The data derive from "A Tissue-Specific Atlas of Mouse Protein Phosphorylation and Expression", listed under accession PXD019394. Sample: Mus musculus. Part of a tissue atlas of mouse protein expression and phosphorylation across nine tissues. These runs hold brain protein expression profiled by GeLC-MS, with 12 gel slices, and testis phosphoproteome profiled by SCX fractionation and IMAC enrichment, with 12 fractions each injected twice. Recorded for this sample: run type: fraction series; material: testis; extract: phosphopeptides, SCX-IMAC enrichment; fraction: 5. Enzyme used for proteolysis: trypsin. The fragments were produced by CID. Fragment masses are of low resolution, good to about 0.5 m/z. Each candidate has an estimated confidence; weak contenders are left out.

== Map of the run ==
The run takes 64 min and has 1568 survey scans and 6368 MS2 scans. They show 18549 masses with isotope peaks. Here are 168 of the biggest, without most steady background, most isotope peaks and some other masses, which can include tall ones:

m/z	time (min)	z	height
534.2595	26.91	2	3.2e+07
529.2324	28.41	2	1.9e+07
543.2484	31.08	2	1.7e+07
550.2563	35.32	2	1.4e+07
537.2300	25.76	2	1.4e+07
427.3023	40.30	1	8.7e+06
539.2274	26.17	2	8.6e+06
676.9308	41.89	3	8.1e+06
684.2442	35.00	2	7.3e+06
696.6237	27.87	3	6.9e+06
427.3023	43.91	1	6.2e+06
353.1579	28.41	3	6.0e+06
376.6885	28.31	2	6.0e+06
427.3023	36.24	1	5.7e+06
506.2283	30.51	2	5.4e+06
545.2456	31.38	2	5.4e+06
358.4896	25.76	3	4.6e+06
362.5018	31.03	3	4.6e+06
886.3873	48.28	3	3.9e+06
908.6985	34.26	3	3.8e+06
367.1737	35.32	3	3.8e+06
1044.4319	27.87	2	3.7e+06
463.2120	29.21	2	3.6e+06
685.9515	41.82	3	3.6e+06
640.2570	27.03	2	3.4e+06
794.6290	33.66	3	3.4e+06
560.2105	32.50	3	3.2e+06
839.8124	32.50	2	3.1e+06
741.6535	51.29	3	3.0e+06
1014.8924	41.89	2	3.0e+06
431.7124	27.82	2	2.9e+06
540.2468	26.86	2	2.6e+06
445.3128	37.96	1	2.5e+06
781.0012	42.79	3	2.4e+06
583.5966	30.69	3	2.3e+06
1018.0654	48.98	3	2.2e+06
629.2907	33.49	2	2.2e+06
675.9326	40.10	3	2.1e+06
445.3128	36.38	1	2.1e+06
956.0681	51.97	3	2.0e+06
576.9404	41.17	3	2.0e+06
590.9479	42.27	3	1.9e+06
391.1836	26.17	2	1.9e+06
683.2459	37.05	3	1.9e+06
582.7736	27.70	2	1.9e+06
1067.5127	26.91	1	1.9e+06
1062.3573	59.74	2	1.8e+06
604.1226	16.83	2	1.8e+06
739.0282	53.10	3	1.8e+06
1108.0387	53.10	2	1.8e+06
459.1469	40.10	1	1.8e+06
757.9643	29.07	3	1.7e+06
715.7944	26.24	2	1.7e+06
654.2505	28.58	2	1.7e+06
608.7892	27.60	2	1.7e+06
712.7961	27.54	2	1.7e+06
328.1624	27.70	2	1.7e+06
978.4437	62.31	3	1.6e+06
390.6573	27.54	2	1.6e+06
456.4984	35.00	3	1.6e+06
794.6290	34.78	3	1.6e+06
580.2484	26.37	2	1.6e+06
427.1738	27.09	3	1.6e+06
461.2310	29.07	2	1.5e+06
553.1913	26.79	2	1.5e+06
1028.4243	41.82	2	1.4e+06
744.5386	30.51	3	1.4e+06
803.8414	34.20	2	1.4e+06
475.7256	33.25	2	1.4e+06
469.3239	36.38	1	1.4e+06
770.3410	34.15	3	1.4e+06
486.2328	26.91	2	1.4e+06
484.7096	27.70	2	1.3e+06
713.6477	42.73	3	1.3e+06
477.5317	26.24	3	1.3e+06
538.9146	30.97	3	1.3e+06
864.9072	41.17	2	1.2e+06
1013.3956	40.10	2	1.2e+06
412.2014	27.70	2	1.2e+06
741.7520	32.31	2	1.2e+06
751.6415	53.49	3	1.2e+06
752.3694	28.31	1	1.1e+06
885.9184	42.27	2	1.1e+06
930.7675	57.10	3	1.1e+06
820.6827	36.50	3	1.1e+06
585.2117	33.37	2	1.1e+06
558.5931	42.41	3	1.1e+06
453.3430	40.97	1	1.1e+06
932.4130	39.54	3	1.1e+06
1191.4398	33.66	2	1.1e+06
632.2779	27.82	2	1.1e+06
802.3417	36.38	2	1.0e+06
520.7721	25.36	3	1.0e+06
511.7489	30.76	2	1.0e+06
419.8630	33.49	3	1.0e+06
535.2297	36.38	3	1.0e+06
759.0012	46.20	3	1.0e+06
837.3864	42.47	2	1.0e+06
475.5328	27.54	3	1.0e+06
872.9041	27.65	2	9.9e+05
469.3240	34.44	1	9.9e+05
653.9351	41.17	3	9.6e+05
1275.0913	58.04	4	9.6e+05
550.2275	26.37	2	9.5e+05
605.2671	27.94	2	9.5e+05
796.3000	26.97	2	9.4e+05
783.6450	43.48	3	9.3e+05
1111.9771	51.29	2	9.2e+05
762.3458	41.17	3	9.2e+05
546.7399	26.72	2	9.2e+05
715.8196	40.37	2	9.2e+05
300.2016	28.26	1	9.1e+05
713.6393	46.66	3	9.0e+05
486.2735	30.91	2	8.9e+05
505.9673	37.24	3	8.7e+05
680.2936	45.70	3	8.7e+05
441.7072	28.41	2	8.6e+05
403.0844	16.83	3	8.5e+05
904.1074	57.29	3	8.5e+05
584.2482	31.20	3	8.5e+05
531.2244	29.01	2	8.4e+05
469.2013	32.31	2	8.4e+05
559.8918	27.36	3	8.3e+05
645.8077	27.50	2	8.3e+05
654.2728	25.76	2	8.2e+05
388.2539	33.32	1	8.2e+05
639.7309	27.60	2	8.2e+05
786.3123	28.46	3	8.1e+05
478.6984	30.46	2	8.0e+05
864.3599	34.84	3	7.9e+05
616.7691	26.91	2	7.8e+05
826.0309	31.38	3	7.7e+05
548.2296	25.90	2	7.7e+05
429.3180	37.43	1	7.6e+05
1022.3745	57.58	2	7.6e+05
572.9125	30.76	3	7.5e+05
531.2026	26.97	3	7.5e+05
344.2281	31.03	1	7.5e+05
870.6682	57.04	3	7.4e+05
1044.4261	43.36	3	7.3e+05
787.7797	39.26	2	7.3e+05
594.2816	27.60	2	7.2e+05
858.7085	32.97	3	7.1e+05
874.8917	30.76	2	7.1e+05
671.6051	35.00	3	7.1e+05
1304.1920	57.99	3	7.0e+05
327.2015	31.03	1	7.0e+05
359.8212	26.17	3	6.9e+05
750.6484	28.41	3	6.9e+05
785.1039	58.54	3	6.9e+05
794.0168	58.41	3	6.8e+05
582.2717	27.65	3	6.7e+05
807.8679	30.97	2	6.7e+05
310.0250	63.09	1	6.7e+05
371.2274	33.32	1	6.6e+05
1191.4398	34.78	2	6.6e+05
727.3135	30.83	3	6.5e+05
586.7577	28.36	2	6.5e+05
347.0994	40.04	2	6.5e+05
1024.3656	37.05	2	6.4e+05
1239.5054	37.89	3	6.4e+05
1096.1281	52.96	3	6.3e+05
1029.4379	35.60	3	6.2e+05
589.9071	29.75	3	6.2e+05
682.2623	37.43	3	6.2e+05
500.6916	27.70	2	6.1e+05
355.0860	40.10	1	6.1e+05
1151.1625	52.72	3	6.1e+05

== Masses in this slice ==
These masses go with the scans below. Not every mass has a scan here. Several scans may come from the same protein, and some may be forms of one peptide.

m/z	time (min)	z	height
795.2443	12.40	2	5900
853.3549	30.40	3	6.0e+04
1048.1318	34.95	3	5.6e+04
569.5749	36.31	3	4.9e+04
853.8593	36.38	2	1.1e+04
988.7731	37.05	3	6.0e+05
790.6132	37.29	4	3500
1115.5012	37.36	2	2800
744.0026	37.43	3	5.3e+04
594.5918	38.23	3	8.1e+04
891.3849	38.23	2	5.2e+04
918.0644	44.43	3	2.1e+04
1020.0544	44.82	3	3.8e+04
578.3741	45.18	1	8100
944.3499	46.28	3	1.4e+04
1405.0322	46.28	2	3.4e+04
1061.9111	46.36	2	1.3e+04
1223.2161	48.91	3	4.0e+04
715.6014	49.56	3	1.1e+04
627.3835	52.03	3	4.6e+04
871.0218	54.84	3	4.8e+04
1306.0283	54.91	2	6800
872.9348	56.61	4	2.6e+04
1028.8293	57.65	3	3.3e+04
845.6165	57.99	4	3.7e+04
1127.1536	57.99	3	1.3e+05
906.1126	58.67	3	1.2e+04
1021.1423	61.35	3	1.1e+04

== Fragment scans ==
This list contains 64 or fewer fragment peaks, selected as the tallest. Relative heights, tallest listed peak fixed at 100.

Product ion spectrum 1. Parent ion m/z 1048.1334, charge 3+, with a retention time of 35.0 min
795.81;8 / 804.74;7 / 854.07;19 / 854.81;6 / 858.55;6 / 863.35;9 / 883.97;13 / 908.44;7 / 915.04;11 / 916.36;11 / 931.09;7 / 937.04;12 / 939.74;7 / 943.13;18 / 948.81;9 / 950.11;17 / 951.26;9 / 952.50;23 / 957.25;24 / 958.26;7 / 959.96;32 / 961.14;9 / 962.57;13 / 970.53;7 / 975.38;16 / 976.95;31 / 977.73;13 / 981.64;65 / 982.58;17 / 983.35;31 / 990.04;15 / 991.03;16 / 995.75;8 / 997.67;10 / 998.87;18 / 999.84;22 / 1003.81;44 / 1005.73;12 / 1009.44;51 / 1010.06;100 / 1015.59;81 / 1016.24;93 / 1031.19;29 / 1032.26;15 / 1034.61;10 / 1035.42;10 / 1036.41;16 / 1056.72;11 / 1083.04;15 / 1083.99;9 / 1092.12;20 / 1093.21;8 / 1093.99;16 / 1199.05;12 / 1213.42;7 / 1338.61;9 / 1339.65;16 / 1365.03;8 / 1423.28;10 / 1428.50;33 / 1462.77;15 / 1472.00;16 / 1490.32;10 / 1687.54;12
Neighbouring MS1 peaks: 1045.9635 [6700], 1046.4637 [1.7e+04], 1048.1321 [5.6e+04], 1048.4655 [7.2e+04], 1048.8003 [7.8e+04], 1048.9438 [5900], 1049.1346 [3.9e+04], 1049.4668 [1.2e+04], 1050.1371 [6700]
Candidates:
1. TVSPSTIRDGPS[+79.9663]SAPAT[+79.9663]PTKAPYS[+79.9663]PTTSK	0.20
2. TVS[+79.9663]PSTIRDGPSSAPAT[+79.9663]PTKAPYS[+79.9663]PTTSK	0.20
3. TVSPS[+79.9663]TIRDGPSSAPAT[+79.9663]PTKAPYS[+79.9663]PTTSK	0.10
4. TVSPSTIRDGPSS[+79.9663]APAT[+79.9663]PTKAPYS[+79.9663]PTTSK	0.05
5. another sequence or form	0.45
Localization is not certain.
Source protein: Deubiquitinating protein VCPIP1 (Vcpip1, Q8CDG3), if the peptide is right
Annotation, taking the likeliest candidate:
y7: 863.35
y8: 959.96
y9: 1031.19
y15^2: 854.07
y18^2: 1016.24
y26^2: 1428.50
y26^3: 952.50
b9: 957.25
b21^2: 1092.12
b27^3: 970.53
y15-98^2: 804.74
y24-98^3: 858.55
b17-98: 1687.54
b19-18^2: 983.35
b21-18^2: 1083.04
y8-17 or b19-98^2: 943.13
y27^3 or y28-98^3: 981.64
y28-98^2 or y27^2: 1472.00
p-98^3: 1015.59
b9 isotope: 958.26
y8 isotope: 961.14
y9 isotope: 1032.26

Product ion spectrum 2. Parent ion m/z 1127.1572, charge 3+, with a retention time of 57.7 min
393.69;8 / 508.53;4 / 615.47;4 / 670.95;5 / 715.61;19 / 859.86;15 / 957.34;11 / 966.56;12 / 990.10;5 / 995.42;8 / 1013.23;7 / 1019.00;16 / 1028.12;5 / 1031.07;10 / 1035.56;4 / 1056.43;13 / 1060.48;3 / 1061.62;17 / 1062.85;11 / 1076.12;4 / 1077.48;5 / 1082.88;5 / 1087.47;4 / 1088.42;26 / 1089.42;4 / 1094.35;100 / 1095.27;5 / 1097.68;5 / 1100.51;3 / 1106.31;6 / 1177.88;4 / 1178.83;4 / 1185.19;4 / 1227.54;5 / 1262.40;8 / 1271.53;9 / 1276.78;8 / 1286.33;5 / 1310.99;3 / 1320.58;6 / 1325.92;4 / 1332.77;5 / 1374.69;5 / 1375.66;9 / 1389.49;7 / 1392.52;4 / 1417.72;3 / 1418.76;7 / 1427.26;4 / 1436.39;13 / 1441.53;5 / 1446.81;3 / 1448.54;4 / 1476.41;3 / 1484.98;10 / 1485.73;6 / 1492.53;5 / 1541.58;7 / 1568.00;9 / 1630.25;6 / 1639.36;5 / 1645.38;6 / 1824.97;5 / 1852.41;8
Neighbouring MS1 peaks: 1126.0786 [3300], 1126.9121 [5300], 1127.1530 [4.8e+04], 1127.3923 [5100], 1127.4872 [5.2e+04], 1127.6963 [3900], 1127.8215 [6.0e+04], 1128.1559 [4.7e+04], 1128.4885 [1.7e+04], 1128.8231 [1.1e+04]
Candidates:
1. LLALSNES[+79.9663]DS[+79.9663]EENVC[+57.0215]EAELDTDLFPRPR	0.85
2. another sequence or form	0.15
Source protein: DDB1- and CUL4-associated factor 5 (Dcaf5, Q80T85)
Annotation:
y10^2: 615.47
y12^2: 715.61
y14^2: 859.86
y16^2: 966.56
y17^2: 1031.07
y23^2: 1441.53
y24^2: 1484.98
b12: 1448.54
b18^2: 1076.12
y16-18^2: 957.34
y20-18^2: 1227.54
y21-98^2: 1271.53
y22-18^2: 1375.66
y23-98^2: 1392.52
y24-98^2: 1436.39
y26-18^2: 1568.00
a9: 995.42
p-98^3: 1094.35

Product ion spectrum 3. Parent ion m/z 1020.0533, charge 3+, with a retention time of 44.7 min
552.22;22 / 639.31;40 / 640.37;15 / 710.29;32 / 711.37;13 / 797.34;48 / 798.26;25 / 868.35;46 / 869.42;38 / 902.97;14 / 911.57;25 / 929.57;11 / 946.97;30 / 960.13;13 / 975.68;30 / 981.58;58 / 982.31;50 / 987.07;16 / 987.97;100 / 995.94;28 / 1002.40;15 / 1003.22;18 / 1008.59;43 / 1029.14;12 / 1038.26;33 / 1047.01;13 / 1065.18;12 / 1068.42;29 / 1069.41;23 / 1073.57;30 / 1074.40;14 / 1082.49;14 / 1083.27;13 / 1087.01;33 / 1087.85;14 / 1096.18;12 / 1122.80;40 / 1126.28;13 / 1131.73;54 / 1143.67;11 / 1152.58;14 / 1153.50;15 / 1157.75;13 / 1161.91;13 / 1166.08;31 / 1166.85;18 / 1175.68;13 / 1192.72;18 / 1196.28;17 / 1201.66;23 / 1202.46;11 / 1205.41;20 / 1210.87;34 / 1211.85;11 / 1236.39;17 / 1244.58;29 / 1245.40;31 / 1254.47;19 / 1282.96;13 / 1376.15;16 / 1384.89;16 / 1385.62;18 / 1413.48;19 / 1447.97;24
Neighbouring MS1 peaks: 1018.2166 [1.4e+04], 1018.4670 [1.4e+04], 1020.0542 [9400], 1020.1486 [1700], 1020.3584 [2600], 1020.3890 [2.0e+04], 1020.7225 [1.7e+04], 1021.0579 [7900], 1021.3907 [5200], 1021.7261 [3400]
Candidates:
1. DSQDTS[+79.9663]AEQS[+79.9663]DHDDEVASLASASGGFGSK	0.25
2. DS[+79.9663]QDTSAEQS[+79.9663]DHDDEVASLASASGGFGSK	0.25
3. DSQDT[+79.9663]SAEQS[+79.9663]DHDDEVASLASASGGFGSK	0.15
4. DS[+79.9663]QDTS[+79.9663]AEQSDHDDEVASLASASGGFGSK	0.10
5. another sequence or form	0.25
Localization is not certain.
Source protein: Enhancer of mRNA-decapping protein 4 (Edc4, Q3UJB9), if the peptide is right
Annotation, taking the likeliest candidate:
y6: 552.22
y7: 639.31
y8: 710.29
y9: 797.34
y10: 868.35
y11: 981.58
y12: 1068.42
y20^2: 1008.59
b17^2: 995.94
b19^2: 1096.18
b20^2: 1131.73
b22^2: 1210.87
b27^2: 1413.48
b16-98^2: 911.57
b19-98^2: 1047.01
b19-18^2: 1087.01
b20-98^2: 1082.49
b21-18^2: 1166.08
y20-98^2 or b16^2: 960.13
y7 isotope: 640.37
y8 isotope: 711.37
y9 isotope: 798.26
y12 isotope: 1069.41

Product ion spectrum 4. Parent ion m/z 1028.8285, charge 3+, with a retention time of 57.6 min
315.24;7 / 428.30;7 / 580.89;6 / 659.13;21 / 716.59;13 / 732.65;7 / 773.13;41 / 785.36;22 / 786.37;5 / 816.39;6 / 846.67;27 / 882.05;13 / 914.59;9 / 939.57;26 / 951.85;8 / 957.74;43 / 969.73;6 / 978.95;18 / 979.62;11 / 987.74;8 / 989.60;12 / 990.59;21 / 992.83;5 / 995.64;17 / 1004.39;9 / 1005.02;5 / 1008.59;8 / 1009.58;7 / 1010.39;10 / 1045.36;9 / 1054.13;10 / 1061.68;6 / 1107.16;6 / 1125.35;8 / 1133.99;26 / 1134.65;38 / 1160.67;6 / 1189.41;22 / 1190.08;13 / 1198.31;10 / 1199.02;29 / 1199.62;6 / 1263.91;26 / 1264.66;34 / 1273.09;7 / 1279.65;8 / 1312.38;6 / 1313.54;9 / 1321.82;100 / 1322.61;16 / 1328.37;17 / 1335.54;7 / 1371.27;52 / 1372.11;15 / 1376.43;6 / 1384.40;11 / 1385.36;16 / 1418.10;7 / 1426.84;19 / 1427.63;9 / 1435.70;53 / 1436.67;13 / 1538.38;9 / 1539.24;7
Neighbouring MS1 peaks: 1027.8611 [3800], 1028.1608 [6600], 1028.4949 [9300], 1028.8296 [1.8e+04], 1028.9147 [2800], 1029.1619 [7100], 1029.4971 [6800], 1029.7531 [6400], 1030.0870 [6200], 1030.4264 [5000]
Candidates:
1. IVEVDMEC[+57.0215]QTDAFLDRPPT[+79.9663]PLFIPAK as its M+2 isotope	0.98
Source protein: Radial spoke head protein 3 homolog A (Rsph3a, Q3UFY4) (or a close relative)
Annotation:
y3: 315.24
y4: 428.30
y7: 785.36
y10: 1160.67
y10^2: 580.89
y11^2: 659.13
y12^2: 716.59
y13^2: 773.13
y14^2: 846.67
y15^2: 882.05
y16^2: 939.57
y18^2: 1054.13
y19^2: 1133.99
y20^2: 1199.02
y21^2: 1263.91
y22^2: 1321.82
y23^2: 1371.27
y23^3: 914.59
y24^2: 1435.70
y24^3: 957.74
b7: 816.39
b17^2: 1010.39
b20^2: 1198.31
b22^2: 1328.37
y18-98^2: 1005.02
y22-98^2: 1273.09
y24-18^2: 1426.84
b23-98^2: 1335.54
b24-98^2 or b23^2: 1384.40
p-98^3: 995.64
y7 isotope: 786.37

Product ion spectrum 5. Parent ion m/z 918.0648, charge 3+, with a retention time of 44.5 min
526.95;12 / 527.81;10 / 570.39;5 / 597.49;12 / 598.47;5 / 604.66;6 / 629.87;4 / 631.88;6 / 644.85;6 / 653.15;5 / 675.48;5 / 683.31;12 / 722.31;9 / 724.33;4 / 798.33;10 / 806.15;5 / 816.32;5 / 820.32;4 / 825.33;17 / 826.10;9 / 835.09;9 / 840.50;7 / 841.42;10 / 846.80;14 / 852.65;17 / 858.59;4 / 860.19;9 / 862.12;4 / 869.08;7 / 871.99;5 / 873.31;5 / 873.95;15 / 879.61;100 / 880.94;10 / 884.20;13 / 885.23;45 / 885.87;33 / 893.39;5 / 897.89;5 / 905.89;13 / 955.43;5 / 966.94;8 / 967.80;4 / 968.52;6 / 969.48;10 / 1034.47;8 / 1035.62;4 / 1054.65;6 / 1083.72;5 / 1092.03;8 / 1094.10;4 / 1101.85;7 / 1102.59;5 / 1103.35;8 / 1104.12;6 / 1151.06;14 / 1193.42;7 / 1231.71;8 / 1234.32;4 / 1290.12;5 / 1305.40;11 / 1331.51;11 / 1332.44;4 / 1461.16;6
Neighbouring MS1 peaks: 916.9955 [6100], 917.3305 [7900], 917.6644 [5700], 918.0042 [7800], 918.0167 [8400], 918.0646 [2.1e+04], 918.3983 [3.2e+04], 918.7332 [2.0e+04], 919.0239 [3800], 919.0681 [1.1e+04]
Candidates:
1. TQAQHSS[+79.9663]PGEMASS[+79.9663]PQGLDNPALLR	0.70
2. TQAQHS[+79.9663]SPGEMASS[+79.9663]PQGLDNPALLR	0.10
3. T[+79.9663]QAQHSSPGEMASS[+79.9663]PQGLDNPALLR	0.10
Localization is not certain.
Source protein: DNA-damage inducible protein 2 (Ddi2, A0ABA7IXF2)
Annotation, taking the likeliest candidate:
y6: 683.31
y7: 798.33
y9: 968.52
y11^2: 597.49
y13^2: 724.33
y15^2: 825.33
y18^2: 966.94
y20^2: 1094.10
b7: 820.32
b10: 1103.35
b11: 1234.32
b12: 1305.40
y12-98^2: 631.88
y13-98^2: 675.48
y16-18^2: 880.94
b7-98: 722.31
b21-98^2: 1092.03
p-98^3: 885.23

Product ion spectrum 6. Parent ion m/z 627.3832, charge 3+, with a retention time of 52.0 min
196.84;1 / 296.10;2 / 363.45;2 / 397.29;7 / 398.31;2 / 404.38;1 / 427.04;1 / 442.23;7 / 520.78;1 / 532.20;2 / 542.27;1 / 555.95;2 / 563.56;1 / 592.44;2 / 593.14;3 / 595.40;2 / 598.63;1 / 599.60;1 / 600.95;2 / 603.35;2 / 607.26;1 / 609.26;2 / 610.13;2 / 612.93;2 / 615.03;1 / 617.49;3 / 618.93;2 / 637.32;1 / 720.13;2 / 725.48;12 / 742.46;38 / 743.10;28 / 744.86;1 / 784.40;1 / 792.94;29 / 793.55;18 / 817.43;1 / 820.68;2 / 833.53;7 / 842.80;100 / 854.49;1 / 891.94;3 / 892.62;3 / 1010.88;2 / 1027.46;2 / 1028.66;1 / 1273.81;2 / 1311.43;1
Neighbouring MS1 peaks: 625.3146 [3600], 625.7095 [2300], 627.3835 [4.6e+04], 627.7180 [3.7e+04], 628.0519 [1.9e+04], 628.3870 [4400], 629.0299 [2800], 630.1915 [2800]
Candidates:
1. PVVTPLPLPLKPGEPGLR	0.99
Source protein: FK506-binding protein 15 (Fkbp15, Q6P9Q6)
Annotation:
y4: 442.23
y7: 725.48
y14^2: 742.46
y15^2: 792.94
y16^2: 842.80
y17^2: 891.94
b3: 296.10
b4: 397.29
b14^2: 720.13
y16-18^2: 833.53
b4 isotope: 398.31

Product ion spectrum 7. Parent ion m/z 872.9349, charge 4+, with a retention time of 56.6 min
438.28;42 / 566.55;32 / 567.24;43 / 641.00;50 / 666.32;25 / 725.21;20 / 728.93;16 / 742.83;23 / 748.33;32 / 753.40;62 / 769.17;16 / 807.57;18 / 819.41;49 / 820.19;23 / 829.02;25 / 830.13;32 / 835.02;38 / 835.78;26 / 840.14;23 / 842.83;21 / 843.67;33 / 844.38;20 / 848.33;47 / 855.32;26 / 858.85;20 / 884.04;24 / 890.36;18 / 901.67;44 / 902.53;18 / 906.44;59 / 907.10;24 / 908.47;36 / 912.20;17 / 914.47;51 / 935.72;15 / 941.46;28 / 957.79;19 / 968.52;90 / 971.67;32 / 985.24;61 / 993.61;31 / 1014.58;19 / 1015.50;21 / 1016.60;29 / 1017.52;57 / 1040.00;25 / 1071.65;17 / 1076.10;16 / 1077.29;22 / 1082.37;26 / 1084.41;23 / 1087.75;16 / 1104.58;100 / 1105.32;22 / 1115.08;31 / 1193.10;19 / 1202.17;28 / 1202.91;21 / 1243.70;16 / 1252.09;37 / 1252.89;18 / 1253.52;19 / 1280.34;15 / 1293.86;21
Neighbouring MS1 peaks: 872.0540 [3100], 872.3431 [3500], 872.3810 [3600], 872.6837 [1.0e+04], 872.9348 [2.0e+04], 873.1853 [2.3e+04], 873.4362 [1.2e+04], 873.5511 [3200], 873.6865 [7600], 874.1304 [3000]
Candidates:
1. ILDSFTAAPVPMSTAALKS[+79.9663]PEPVVTMSVEYQK as its M+1 isotope	0.60
2. ILDSFTAAPVPMS[+79.9663]TAALKSPEPVVTMSVEYQK as its M+1 isotope	0.20
3. ILDSFTAAPVPMST[+79.9663]AALKSPEPVVTMSVEYQK as its M+1 isotope	0.15
Localization is not certain.
Source protein: Protein SON (Son, Q9QX47)
Annotation, taking the likeliest candidate:
y3: 438.28
y4: 567.24
y5: 666.32
y6: 753.40
y9: 1084.41
y11^2: 641.00
y17^2: 993.61
y25^3: 914.47
y27^3: 971.67
b7: 748.33
b8: 819.41
b10: 1015.50
b17^2: 844.38
b18^2: 908.47
b20^2: 1040.00
b21^2: 1104.58
b24^2: 1252.09
b17-18^2: 835.02
b25-18^2: 1293.86
b23^2 or b24-98^2: 1202.91
p-98^4: 848.33

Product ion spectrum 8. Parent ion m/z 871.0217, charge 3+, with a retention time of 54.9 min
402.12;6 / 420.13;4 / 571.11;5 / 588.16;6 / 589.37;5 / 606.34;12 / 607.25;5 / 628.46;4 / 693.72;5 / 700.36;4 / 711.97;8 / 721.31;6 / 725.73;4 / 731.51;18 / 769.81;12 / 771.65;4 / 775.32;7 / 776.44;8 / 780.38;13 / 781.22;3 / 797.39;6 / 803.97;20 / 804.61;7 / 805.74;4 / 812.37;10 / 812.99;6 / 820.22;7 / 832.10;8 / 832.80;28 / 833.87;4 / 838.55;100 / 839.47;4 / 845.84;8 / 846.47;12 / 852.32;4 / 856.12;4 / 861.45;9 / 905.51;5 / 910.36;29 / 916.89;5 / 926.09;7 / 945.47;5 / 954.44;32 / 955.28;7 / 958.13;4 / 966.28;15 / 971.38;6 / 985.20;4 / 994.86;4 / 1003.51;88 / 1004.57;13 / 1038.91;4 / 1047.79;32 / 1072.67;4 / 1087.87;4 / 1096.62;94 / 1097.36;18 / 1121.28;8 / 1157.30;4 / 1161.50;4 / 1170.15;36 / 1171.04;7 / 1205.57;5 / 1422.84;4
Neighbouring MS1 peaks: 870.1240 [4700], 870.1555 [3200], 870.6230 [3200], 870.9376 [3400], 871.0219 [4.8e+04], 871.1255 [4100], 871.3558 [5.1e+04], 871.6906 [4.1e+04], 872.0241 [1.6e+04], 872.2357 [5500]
Candidates:
1. SNAFWGES[+79.9663]DDS[+79.9663]NSEIEAALRPR	0.95
Source protein: Centrosomal protein kizuna (Kiz, Q3UXL4)
Annotation:
y7: 812.37
y11^2: 628.46
y12: 1422.84
y12^2: 711.97
y13^2: 769.81
y15^2: 910.36
y17^2: 1003.51
y18^2: 1096.62
y18^3: 731.51
y19^3: 780.38
y20^2: 1205.57
y20^3: 803.97
b4: 420.13
b5: 606.34
y16-98^2: 926.09
y17-98^2: 954.44
y18-98^2: 1047.79
b4-18: 402.12
b5-18: 588.16
b7-17: 775.32
b8-98 or y15-98^2: 861.45
y16-18^2 or y16-17^2: 966.28
y19^2 or b21-98^2: 1170.15
p-98^3: 838.55
b5 isotope: 607.25

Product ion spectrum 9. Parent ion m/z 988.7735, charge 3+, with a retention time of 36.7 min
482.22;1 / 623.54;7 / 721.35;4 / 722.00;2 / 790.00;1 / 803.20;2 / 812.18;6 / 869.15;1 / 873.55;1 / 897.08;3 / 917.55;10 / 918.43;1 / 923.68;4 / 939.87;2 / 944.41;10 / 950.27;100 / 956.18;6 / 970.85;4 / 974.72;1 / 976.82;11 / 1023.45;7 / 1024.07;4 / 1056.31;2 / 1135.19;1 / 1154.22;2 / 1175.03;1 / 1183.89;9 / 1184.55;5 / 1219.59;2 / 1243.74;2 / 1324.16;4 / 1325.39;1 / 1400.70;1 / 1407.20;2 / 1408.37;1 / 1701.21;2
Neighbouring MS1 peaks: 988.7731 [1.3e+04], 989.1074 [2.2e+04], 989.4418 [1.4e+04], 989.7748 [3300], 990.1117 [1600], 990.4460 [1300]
Candidates:
1. ETES[+79.9663]APGS[+79.9663]PRAVT[+79.9663]PVPTKTEEVSNLK	0.40
2. ET[+79.9663]ESAPGS[+79.9663]PRAVT[+79.9663]PVPTKTEEVSNLK	0.25
3. another sequence or form	0.35
Localization is not certain.
Source protein: La-related protein 1 (Larp1, Q6ZQ58), if the peptide is right
Annotation, taking the likeliest candidate:
y11^2: 623.54
y13^2: 721.35
y14^2: 812.18
y16^2: 897.08
y21^2: 1183.89
b17-18^2: 950.27
b22-18^2: 1243.74
p-98^3: 956.18

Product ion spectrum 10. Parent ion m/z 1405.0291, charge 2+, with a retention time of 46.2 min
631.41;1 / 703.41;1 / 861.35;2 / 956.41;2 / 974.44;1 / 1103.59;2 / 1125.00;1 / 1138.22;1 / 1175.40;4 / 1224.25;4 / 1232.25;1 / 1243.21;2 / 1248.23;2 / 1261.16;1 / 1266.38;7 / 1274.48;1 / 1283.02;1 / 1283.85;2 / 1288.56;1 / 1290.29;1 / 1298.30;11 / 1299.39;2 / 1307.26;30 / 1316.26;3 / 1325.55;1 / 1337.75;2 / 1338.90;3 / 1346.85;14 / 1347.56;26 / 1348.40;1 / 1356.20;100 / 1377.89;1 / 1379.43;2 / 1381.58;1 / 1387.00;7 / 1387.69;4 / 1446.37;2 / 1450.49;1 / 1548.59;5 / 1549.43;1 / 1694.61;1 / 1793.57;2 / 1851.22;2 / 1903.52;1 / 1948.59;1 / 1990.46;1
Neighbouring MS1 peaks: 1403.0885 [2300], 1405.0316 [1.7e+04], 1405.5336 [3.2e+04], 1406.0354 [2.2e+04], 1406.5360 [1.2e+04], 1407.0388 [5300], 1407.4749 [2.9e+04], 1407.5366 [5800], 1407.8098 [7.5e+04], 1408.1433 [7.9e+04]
Candidates:
1. NTFTAWS[+79.9663]EEDS[+79.9663]DYEIDDRDVNK	0.60
2. NTFT[+79.9663]AWSEEDS[+79.9663]DYEIDDRDVNK	0.30
3. NT[+79.9663]FTAWSEEDS[+79.9663]DYEIDDRDVNK	0.05
Localization is not certain.
Source protein: La-related protein 1 (Larp1, Q6ZQ58)
Annotation, taking the likeliest candidate:
y7: 861.35
y10: 1266.38
y12: 1548.59
y19^2: 1224.25
y8-18: 956.41
y14-98: 1694.61
y19-98^2: 1175.40
y21-18^2: 1338.90
p-98^2: 1356.20
y12 isotope: 1549.43

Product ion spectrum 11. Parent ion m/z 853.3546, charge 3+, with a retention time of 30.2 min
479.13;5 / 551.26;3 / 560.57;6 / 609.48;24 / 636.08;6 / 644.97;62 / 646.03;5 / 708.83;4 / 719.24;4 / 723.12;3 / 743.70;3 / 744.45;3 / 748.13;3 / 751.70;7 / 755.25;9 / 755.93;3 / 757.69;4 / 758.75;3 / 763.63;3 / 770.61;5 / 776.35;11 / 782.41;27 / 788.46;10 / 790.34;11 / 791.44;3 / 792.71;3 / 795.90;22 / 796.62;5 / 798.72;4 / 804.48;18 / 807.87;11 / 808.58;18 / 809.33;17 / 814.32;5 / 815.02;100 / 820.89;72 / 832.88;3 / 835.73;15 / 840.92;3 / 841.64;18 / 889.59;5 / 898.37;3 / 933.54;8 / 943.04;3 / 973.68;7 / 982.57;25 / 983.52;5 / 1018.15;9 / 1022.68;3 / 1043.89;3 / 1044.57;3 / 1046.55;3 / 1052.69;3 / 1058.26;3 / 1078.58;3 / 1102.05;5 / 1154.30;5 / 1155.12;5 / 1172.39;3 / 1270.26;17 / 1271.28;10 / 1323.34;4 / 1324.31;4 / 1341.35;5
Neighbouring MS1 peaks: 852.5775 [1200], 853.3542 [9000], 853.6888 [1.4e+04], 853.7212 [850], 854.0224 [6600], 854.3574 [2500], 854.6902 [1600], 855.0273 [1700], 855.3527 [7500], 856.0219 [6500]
Candidates:
1. DGPSS[+79.9663]APAT[+79.9663]PTKAPYS[+79.9663]PTTSKEK	0.55
2. DGPS[+79.9663]SAPAT[+79.9663]PTKAPYS[+79.9663]PTTSKEK	0.25
3. another sequence or form	0.20
Localization is not certain.
Source protein: Deubiquitinating protein VCPIP1 (Vcpip1, Q8CDG3), if the peptide is right
Annotation, taking the likeliest candidate:
y7: 790.34
y10^2: 609.48
y11^2: 644.97
y12^2: 708.83
y14^2: 807.87
y15^2: 898.37
y17^2: 982.57
y18^2: 1018.15
y22^3: 815.02
b12: 1270.26
y19-98^2: 1052.69
b16-98^2: 835.73
b17^2 or y17-98^2: 933.54
p-98^3: 820.89
y7 isotope: 791.44
b12 isotope: 1271.28

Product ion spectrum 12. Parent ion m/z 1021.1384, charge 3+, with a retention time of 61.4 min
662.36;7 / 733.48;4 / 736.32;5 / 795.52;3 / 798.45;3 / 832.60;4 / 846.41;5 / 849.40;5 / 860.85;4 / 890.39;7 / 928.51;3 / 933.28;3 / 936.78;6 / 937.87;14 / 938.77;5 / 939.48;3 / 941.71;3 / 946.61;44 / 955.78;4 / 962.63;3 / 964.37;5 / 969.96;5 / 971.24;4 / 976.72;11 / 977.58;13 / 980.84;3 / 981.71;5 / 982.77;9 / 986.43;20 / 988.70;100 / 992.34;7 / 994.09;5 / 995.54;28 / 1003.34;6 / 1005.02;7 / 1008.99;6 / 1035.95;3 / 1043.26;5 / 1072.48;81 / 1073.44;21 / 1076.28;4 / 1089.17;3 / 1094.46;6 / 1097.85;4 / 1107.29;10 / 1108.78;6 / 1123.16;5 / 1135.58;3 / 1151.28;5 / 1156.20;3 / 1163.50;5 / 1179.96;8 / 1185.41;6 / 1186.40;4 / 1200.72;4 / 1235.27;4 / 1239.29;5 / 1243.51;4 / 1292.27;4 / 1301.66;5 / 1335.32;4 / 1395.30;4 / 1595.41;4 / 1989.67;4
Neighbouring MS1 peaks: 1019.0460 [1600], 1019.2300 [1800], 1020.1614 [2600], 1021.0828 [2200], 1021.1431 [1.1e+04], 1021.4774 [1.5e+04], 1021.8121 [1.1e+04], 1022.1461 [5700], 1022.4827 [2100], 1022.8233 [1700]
Candidates:
1. TRS[+79.9663]PDVISSASTALS[+79.9663]QDIPEIASEALSR	0.55
2. TRS[+79.9663]PDVISSAS[+79.9663]TALSQDIPEIASEALSR	0.10
3. TRS[+79.9663]PDVISSAST[+79.9663]ALSQDIPEIASEALSR	0.05
4. TRS[+79.9663]PDVISS[+79.9663]ASTALSQDIPEIASEALSR	0.05
5. another sequence or form	0.25
Localization is not certain.
Source protein: Enhancer of mRNA-decapping protein 4 (Edc4, Q3UJB9), if the peptide is right
Annotation, taking the likeliest candidate:
y6: 662.36
y7: 733.48
y8: 846.41
y10: 1072.48
y14^2: 798.45
y21^2: 1107.29
b6: 736.32
b7: 849.40
b10: 1094.46
b22^2: 1200.72
y19-98^2: 971.24
b16-98^2: 832.60
b18-98^2: 946.61
b18-18^2: 986.43
b27-98^2: 1395.30
p-98^3: 988.70
y10 isotope: 1073.44

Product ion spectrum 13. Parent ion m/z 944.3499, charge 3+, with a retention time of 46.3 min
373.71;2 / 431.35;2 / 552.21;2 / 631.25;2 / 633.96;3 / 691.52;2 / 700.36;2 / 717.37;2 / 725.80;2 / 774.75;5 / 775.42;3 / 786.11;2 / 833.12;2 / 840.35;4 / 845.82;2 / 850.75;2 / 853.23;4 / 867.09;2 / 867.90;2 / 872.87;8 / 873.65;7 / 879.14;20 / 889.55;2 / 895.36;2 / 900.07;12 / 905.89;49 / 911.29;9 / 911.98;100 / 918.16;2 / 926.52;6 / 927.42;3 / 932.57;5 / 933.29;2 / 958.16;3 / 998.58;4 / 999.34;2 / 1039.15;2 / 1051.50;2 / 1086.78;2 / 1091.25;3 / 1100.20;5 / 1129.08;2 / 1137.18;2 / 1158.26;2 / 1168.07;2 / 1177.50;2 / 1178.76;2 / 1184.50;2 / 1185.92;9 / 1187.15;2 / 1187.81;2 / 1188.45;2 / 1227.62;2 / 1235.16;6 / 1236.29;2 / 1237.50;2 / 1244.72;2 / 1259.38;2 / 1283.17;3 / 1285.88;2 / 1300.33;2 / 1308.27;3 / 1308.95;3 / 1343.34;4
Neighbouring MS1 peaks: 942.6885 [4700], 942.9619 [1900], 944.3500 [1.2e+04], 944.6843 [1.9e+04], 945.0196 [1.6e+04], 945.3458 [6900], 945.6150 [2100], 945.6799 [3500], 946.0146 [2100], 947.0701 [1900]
Candidates:
1. NTFT[+79.9663]AWS[+79.9663]EEGS[+79.9663]DYEIDDRDVNK	0.55
2. NT[+79.9663]FT[+79.9663]AWSEEGS[+79.9663]DYEIDDRDVNK	0.05
3. NTFT[+79.9663]AWS[+79.9663]EEGSDY[+79.9663]EIDDRDVNK	0.05
4. NT[+79.9663]FTAWS[+79.9663]EEGS[+79.9663]DYEIDDRDVNK	0.05
5. another sequence or form	0.30
Localization is not certain.
Source protein: a variant or close relative of La-related protein 1 (Larp1, Q6ZQ58), if the peptide is right
Annotation, taking the likeliest candidate:
y7^2: 431.35
y10^2: 633.96
y15^2: 932.57
y19^2: 1235.16
y20^3: 872.87
y19-98^2: 1185.92
y20-98^2: 1259.38
p-98^3: 911.98

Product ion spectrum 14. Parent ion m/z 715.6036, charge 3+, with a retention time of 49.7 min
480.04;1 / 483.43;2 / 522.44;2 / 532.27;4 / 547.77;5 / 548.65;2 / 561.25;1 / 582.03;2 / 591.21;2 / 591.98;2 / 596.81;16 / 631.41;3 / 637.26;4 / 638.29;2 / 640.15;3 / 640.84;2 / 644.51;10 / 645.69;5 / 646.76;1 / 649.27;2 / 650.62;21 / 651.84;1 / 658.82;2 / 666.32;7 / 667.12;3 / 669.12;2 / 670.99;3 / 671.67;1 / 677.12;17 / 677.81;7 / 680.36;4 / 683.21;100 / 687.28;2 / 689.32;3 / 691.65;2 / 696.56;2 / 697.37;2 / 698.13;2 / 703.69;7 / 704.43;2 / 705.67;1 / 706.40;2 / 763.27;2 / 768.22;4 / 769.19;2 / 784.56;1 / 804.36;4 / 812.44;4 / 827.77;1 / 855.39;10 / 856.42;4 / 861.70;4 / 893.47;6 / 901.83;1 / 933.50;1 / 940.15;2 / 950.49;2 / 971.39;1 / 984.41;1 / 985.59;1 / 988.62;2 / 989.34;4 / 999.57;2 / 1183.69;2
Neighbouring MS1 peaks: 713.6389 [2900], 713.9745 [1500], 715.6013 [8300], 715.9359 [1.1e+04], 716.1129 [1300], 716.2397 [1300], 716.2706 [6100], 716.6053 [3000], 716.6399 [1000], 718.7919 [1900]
Candidates:
1. APSSHFS[+79.9663]AS[+79.9663]EESMDFLDK	0.40
2. APS[+79.9663]SHFSAS[+79.9663]EESMDFLDK	0.35
3. APSS[+79.9663]HFSAS[+79.9663]EESMDFLDK	0.15
Localization is not certain.
Source protein: Protein kinase C binding protein 1 (Zmynd8, Q80Y82)
Annotation, taking the likeliest candidate:
y5: 637.26
y6: 768.22
y7: 855.39
b12^2: 689.32
b14^2: 812.44
y10-98^2: 591.98
b10-98^2: 532.27
b11-98^2: 596.81
b12-98^2: 640.15
p-98^3: 683.21
y5 isotope: 638.29
y7 isotope: 856.42

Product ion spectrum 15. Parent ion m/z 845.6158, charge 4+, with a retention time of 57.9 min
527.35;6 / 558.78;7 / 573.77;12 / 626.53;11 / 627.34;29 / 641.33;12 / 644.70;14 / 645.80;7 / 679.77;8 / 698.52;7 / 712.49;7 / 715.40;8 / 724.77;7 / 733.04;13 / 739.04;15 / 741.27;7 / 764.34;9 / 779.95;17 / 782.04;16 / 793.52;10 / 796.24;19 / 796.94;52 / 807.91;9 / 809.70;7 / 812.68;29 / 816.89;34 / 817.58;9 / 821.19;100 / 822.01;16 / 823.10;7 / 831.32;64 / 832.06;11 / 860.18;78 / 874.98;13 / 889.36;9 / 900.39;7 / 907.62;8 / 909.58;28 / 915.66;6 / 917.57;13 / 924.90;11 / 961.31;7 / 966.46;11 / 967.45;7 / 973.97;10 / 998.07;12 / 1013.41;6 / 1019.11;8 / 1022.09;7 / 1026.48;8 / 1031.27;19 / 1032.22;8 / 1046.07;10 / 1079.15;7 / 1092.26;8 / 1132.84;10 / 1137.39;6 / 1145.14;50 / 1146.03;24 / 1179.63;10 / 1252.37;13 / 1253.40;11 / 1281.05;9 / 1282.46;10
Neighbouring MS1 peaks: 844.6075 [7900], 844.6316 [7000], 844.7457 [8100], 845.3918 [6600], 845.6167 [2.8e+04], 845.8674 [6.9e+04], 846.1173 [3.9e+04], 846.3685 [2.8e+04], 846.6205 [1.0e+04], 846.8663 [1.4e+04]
Candidates:
1. LLALS[+79.9663]NES[+79.9663]DSEENVC[+57.0215]EAELDTDLFPRPR	0.35
2. LLALS[+79.9663]NESDS[+79.9663]EENVC[+57.0215]EAELDTDLFPRPR	0.30
3. LLALSNES[+79.9663]DS[+79.9663]EENVC[+57.0215]EAELDTDLFPRPR	0.25
Localization is not certain.
Source protein: DDB1- and CUL4-associated factor 5 (Dcaf5, Q80T85)
Annotation, taking the likeliest candidate:
y9^2: 558.78
y12^2: 715.40
y13^2: 779.95
y14^2: 860.18
y14^3: 573.77
y15^2: 909.58
y16^2: 966.46
y17^2: 1031.27
b14^2: 831.32
b19^2: 1132.84
p-98^4: 821.19

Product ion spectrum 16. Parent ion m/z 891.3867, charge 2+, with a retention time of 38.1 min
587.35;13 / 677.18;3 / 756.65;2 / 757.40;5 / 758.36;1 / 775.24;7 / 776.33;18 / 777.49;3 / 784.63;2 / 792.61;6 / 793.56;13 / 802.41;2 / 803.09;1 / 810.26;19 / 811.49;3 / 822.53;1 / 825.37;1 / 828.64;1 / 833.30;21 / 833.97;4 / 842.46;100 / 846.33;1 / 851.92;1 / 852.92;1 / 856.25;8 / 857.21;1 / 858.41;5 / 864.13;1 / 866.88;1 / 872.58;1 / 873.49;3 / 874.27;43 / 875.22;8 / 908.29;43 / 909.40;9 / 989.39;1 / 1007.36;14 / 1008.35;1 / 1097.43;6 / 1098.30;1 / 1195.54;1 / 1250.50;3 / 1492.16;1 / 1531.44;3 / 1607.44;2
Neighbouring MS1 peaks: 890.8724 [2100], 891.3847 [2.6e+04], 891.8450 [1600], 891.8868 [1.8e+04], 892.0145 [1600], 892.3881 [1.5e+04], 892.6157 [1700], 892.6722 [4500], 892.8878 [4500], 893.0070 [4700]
Candidates:
1. HLGGS[+79.9663]GSVVPGS[+79.9663]PSLDR	0.90
2. HLGGSGS[+79.9663]VVPGS[+79.9663]PSLDR	0.05
Localization is not certain.
Source protein: Tensin-1 (Tns1, E9Q0S6)
Annotation, taking the likeliest candidate:
y5: 587.35
y8: 908.29
y9: 1007.36
y12: 1250.50
y15: 1531.44
b8: 775.24
b9: 874.27
y8-98: 810.26
y9-18: 989.39
b8-98: 677.18
b9-98: 776.33
b9-18: 856.25
b10-98: 873.49
b12-98: 1097.43
p-98^2: 842.46
b9-98 isotope: 777.49
b9-18 isotope: 857.21
b9 isotope: 875.22
b12-98 isotope: 1098.30

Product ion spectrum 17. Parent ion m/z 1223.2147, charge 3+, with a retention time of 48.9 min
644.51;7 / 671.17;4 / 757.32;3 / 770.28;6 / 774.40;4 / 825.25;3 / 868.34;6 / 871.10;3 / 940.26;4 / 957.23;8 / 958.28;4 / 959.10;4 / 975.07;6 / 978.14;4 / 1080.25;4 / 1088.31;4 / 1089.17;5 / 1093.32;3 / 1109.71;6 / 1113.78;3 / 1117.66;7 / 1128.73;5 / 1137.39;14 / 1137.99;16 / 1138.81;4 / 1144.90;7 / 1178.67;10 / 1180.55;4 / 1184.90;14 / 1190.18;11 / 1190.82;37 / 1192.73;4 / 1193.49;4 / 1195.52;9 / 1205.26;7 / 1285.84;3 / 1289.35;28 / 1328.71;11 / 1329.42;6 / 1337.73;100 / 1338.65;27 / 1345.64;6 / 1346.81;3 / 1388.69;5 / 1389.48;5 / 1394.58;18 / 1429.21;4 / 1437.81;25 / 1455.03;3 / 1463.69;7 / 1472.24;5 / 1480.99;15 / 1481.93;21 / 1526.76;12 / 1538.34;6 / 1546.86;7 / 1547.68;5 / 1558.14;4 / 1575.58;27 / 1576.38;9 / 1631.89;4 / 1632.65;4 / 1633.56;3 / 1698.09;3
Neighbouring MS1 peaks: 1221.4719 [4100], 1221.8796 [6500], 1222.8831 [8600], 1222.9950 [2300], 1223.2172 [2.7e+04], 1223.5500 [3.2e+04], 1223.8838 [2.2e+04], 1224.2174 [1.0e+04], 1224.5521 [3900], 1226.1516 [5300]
Candidates:
1. ESTSLGMSSLPTSDGFDHPAPSGQSPEVGS[+79.9663]PTSLAR as its M+1 isotope	0.60
2. ESTSLGMSSLPTSDGFDHPAPSGQ[+0.9840]SPEVGS[+79.9663]PTSLAR	0.20
3. ESTSLGMSSLPTSDGFDHPAPSGQSPEVGSPTS[+79.9663]LAR as its M+1 isotope	0.10
Source protein: DNA-damage inducible protein 2 (Ddi2, A0ABA7IXF2)
Annotation, taking the likeliest candidate:
y6: 644.51
y8: 868.34
y19^2: 978.14
y22^2: 1137.99
y23^2: 1195.52
y25^2: 1289.35
y26^2: 1337.73
y27^2: 1394.58
y28^2: 1437.81
y29^2: 1480.99
y30^2: 1546.86
y31^2: 1575.58
y8-98: 770.28
y26-18^2: 1328.71
y28-98^2: 1388.69
b24-18^2: 1184.90
b35-98^2: 1698.09

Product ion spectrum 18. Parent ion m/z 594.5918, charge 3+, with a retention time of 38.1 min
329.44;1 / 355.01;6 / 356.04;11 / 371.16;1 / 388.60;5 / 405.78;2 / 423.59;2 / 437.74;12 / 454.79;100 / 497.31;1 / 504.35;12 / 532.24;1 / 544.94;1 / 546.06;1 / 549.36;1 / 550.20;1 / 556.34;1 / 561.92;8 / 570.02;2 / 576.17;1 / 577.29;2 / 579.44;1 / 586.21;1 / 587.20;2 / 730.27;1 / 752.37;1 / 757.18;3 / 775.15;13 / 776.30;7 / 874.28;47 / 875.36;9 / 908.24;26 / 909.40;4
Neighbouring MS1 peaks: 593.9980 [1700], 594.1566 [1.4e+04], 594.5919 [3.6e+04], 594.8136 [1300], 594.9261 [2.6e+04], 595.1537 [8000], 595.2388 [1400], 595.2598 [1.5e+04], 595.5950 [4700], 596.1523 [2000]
Same neutral mass as scan 16, in a different charge state and at about the same time. Shared peaks include that scan's b8, b9, y5 and y8.
Candidates:
1. HLGGS[+79.9663]GSVVPGS[+79.9663]PSLDR	0.80
2. HLGGSGS[+79.9663]VVPGS[+79.9663]PSLDR	0.05
3. another sequence or form	0.15
Localization is not certain.
Source protein: Tensin-1 (Tns1, E9Q0S6)
Annotation, taking the likeliest candidate:
y5: 587.20
y8: 908.24
y8^2: 454.79
y9^2: 504.35
b8: 775.15
b9: 874.28
b9^2: 437.74
y8-98^2: 405.78
b9-98^2: 388.60
p-98^3: 561.92
b9 isotope: 875.36

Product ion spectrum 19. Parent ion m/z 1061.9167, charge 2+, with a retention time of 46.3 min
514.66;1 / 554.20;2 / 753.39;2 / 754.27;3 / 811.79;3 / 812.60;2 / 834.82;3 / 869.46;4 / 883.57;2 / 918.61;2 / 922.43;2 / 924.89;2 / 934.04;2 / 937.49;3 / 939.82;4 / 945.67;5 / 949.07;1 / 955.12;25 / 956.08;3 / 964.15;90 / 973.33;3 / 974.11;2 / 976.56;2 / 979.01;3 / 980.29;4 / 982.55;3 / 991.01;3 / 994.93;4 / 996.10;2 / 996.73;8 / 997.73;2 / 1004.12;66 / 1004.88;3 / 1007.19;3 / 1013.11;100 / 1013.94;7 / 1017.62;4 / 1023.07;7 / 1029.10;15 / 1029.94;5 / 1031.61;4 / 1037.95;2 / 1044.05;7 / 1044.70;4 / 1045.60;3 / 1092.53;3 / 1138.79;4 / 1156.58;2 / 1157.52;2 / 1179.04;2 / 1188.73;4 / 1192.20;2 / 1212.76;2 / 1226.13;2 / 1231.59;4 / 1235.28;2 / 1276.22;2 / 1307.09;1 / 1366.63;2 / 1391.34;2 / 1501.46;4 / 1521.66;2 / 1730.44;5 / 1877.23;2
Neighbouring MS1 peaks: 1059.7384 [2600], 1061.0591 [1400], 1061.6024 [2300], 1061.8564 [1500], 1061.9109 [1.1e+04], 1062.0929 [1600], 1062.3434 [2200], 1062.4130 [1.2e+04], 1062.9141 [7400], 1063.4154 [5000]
Candidates:
1. ASES[+79.9663]S[+79.9663]SEEKDDYEIFVK	0.50
2. ASES[+79.9663]SS[+79.9663]EEKDDYEIFVK	0.25
3. AS[+79.9663]ESS[+79.9663]SEEKDDYEIFVK	0.05
4. another sequence or form	0.20
Localization is not certain.
Source protein: Protein SON (Son, Q9QX47), if the peptide is right
Annotation, taking the likeliest candidate:
y13^2: 834.82
b14: 1730.44
b10-18: 1192.20
p-98^2: 1013.11

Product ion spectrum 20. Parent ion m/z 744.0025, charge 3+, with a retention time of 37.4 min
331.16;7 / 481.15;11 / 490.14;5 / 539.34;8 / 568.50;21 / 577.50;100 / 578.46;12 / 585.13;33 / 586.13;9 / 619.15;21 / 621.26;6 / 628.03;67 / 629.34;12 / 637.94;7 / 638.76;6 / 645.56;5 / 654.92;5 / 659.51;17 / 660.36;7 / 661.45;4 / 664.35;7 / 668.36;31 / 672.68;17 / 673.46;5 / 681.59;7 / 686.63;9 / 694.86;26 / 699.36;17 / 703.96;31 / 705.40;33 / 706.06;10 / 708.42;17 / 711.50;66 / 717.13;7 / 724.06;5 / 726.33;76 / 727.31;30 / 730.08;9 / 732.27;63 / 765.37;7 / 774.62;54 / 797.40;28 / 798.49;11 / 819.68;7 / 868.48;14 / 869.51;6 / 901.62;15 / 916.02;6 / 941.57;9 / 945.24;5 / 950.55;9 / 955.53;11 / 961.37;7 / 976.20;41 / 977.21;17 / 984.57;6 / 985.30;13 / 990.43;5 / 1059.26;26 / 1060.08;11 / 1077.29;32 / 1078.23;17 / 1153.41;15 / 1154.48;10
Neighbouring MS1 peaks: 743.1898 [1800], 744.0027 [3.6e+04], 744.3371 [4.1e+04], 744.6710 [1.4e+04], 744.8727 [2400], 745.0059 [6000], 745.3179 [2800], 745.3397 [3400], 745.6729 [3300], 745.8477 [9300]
Candidates:
1. NHS[+79.9663]PS[+79.9663]PPVTPTSAAPNLASPK	0.98
Source protein: NHS-like protein 1 (Nhsl1, Q8CAF4)
Annotation:
y3: 331.16
y6: 629.34
y7: 726.33
y8: 797.40
y9: 868.48
y10: 955.53
y12: 1153.41
y12^2: 577.50
y13^2: 628.03
y16^2: 774.62
y20^3: 706.06
b8: 976.20
b9: 1077.29
b12^2: 681.59
b18^2: 950.55
y16-18^2: 765.37
b5-98: 585.13
b9-18: 1059.26
b9-98^2: 490.14
b12-18^2: 672.68
b13-98^2: 668.36
b14-98^2: 703.96
b18-98^2: 901.62
b19-98^2: 945.24
b13-18^2 or y7-18: 708.42
p-98^3: 711.50
b5-98 isotope: 586.13
y7 isotope: 727.31
y8 isotope: 798.49
y9 isotope: 869.51
b8 isotope: 977.21
b9-18 isotope: 1060.08
b9 isotope: 1078.23
y12 isotope: 1154.48

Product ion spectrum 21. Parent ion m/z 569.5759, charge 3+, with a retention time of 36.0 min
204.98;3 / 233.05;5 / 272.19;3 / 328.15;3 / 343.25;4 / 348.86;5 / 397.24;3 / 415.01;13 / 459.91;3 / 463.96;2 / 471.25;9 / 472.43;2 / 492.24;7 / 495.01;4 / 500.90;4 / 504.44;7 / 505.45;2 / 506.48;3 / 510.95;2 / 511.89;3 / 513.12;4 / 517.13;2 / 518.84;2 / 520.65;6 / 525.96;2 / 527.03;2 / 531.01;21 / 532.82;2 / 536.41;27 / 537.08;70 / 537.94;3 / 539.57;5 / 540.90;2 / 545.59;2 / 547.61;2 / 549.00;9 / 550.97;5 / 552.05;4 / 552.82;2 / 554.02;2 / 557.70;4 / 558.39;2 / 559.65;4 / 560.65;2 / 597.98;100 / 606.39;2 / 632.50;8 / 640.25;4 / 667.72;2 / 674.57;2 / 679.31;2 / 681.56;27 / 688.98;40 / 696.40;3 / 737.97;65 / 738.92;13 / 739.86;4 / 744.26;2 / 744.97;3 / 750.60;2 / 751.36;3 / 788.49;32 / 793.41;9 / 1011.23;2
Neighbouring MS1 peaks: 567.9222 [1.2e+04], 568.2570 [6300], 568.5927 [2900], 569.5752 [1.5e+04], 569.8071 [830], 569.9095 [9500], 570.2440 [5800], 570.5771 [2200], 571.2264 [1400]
Candidates:
1. MTLS[+79.9663]PPHS[+79.9663]PQGAAPR	0.99
Source protein: Isoform 2 of Transcriptional-regulating factor 1 (Trerf1, Q8BXJ2-2)
Annotation:
y2: 272.19
y3: 343.25
y5: 471.25
y7: 696.40
y7^2: 348.86
y11^2: 597.98
y12^2: 681.56
y13^2: 737.97
y14^2: 788.49
b2: 233.05
b4: 513.12
b8: 1011.23
y12-98^2: 632.50
y13-98^2: 688.98
b4-98: 415.01
a2: 204.98
y11-98^2 or y10^2: 549.00
p-98^3: 537.08
y5 isotope: 472.43

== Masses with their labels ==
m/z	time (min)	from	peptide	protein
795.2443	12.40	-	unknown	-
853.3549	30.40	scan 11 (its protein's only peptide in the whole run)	DGPSS[+79.9663]APAT[+79.9663]PTKAPYS[+79.9663]PTTSKEK (uncertain)	Vcpip1, if the peptide is right (rests on one peptide)
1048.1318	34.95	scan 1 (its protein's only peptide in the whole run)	TVSPSTIRDGPS[+79.9663]SAPAT[+79.9663]PTKAPYS[+79.9663]PTTSK (only a guess)	Vcpip1, if the peptide is right (rests on one peptide)
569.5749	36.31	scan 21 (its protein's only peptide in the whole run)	MTLS[+79.9663]PPHS[+79.9663]PQGAAPR	Trerf1 (rests on one peptide)
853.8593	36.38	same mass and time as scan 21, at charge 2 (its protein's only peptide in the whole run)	MTLS[+79.9663]PPHS[+79.9663]PQGAAPR	Trerf1 (rests on one peptide)
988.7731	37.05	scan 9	ETES[+79.9663]APGS[+79.9663]PRAVT[+79.9663]PVPTKTEEVSNLK (only a guess)	Larp1, if the peptide is right
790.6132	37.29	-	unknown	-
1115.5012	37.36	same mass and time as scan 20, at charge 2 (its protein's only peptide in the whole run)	NHS[+79.9663]PS[+79.9663]PPVTPTSAAPNLASPK	Nhsl1 (rests on one peptide)
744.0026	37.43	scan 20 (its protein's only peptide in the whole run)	NHS[+79.9663]PS[+79.9663]PPVTPTSAAPNLASPK	Nhsl1 (rests on one peptide)
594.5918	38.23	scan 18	HLGGS[+79.9663]GSVVPGS[+79.9663]PSLDR (site uncertain)	Tns1
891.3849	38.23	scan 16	HLGGS[+79.9663]GSVVPGS[+79.9663]PSLDR (site uncertain)	Tns1
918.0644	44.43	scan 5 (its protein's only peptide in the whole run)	TQAQHSS[+79.9663]PGEMASS[+79.9663]PQGLDNPALLR (site uncertain)	Ddi2 (rests on one peptide)
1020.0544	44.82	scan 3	DSQDTS[+79.9663]AEQS[+79.9663]DHDDEVASLASASGGFGSK (only a guess)	Edc4, if the peptide is right
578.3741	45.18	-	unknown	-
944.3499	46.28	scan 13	NTFT[+79.9663]AWS[+79.9663]EEGS[+79.9663]DYEIDDRDVNK (uncertain)	a variant or close relative of Larp1, if the peptide is right
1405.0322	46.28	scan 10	NTFTAWS[+79.9663]EEDS[+79.9663]DYEIDDRDVNK (site uncertain)	Larp1
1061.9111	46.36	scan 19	ASES[+79.9663]S[+79.9663]SEEKDDYEIFVK (uncertain)	Son, if the peptide is right
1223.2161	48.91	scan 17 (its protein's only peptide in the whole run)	ESTSLGMSSLPTSDGFDHPAPSGQSPEVGS[+79.9663]PTSLAR as its M+1 isotope (modification uncertain)	Ddi2 (rests on one peptide)
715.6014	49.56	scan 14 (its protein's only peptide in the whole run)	APSSHFS[+79.9663]AS[+79.9663]EESMDFLDK (site uncertain)	Zmynd8 (rests on one peptide)
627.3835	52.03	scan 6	PVVTPLPLPLKPGEPGLR	Fkbp15
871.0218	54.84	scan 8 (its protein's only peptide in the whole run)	SNAFWGES[+79.9663]DDS[+79.9663]NSEIEAALRPR	Kiz (rests on one peptide)
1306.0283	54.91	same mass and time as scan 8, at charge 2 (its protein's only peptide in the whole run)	SNAFWGES[+79.9663]DDS[+79.9663]NSEIEAALRPR	Kiz (rests on one peptide)
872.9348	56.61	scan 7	ILDSFTAAPVPMSTAALKS[+79.9663]PEPVVTMSVEYQK as its M+1 isotope (site uncertain)	Son
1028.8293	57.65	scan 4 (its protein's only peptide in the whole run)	IVEVDMEC[+57.0215]QTDAFLDRPPT[+79.9663]PLFIPAK as its M+2 isotope	Rsph3a (or a close relative) (rests on one peptide)
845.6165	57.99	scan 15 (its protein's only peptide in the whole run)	LLALS[+79.9663]NES[+79.9663]DSEENVC[+57.0215]EAELDTDLFPRPR (site uncertain)	Dcaf5 (rests on one peptide)
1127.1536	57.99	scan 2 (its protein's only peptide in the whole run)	LLALSNES[+79.9663]DS[+79.9663]EENVC[+57.0215]EAELDTDLFPRPR	Dcaf5 (rests on one peptide)
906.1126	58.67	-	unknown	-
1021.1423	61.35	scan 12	TRS[+79.9663]PDVISSASTALS[+79.9663]QDIPEIASEALSR (uncertain)	Edc4, if the peptide is right

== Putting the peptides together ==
- Scans 5 and 17: 2 peptides of DNA-damage inducible protein 2 (Ddi2, A0ABA7IXF2). These scans cover residues 115-139 and 420-455 of its 1007 residues.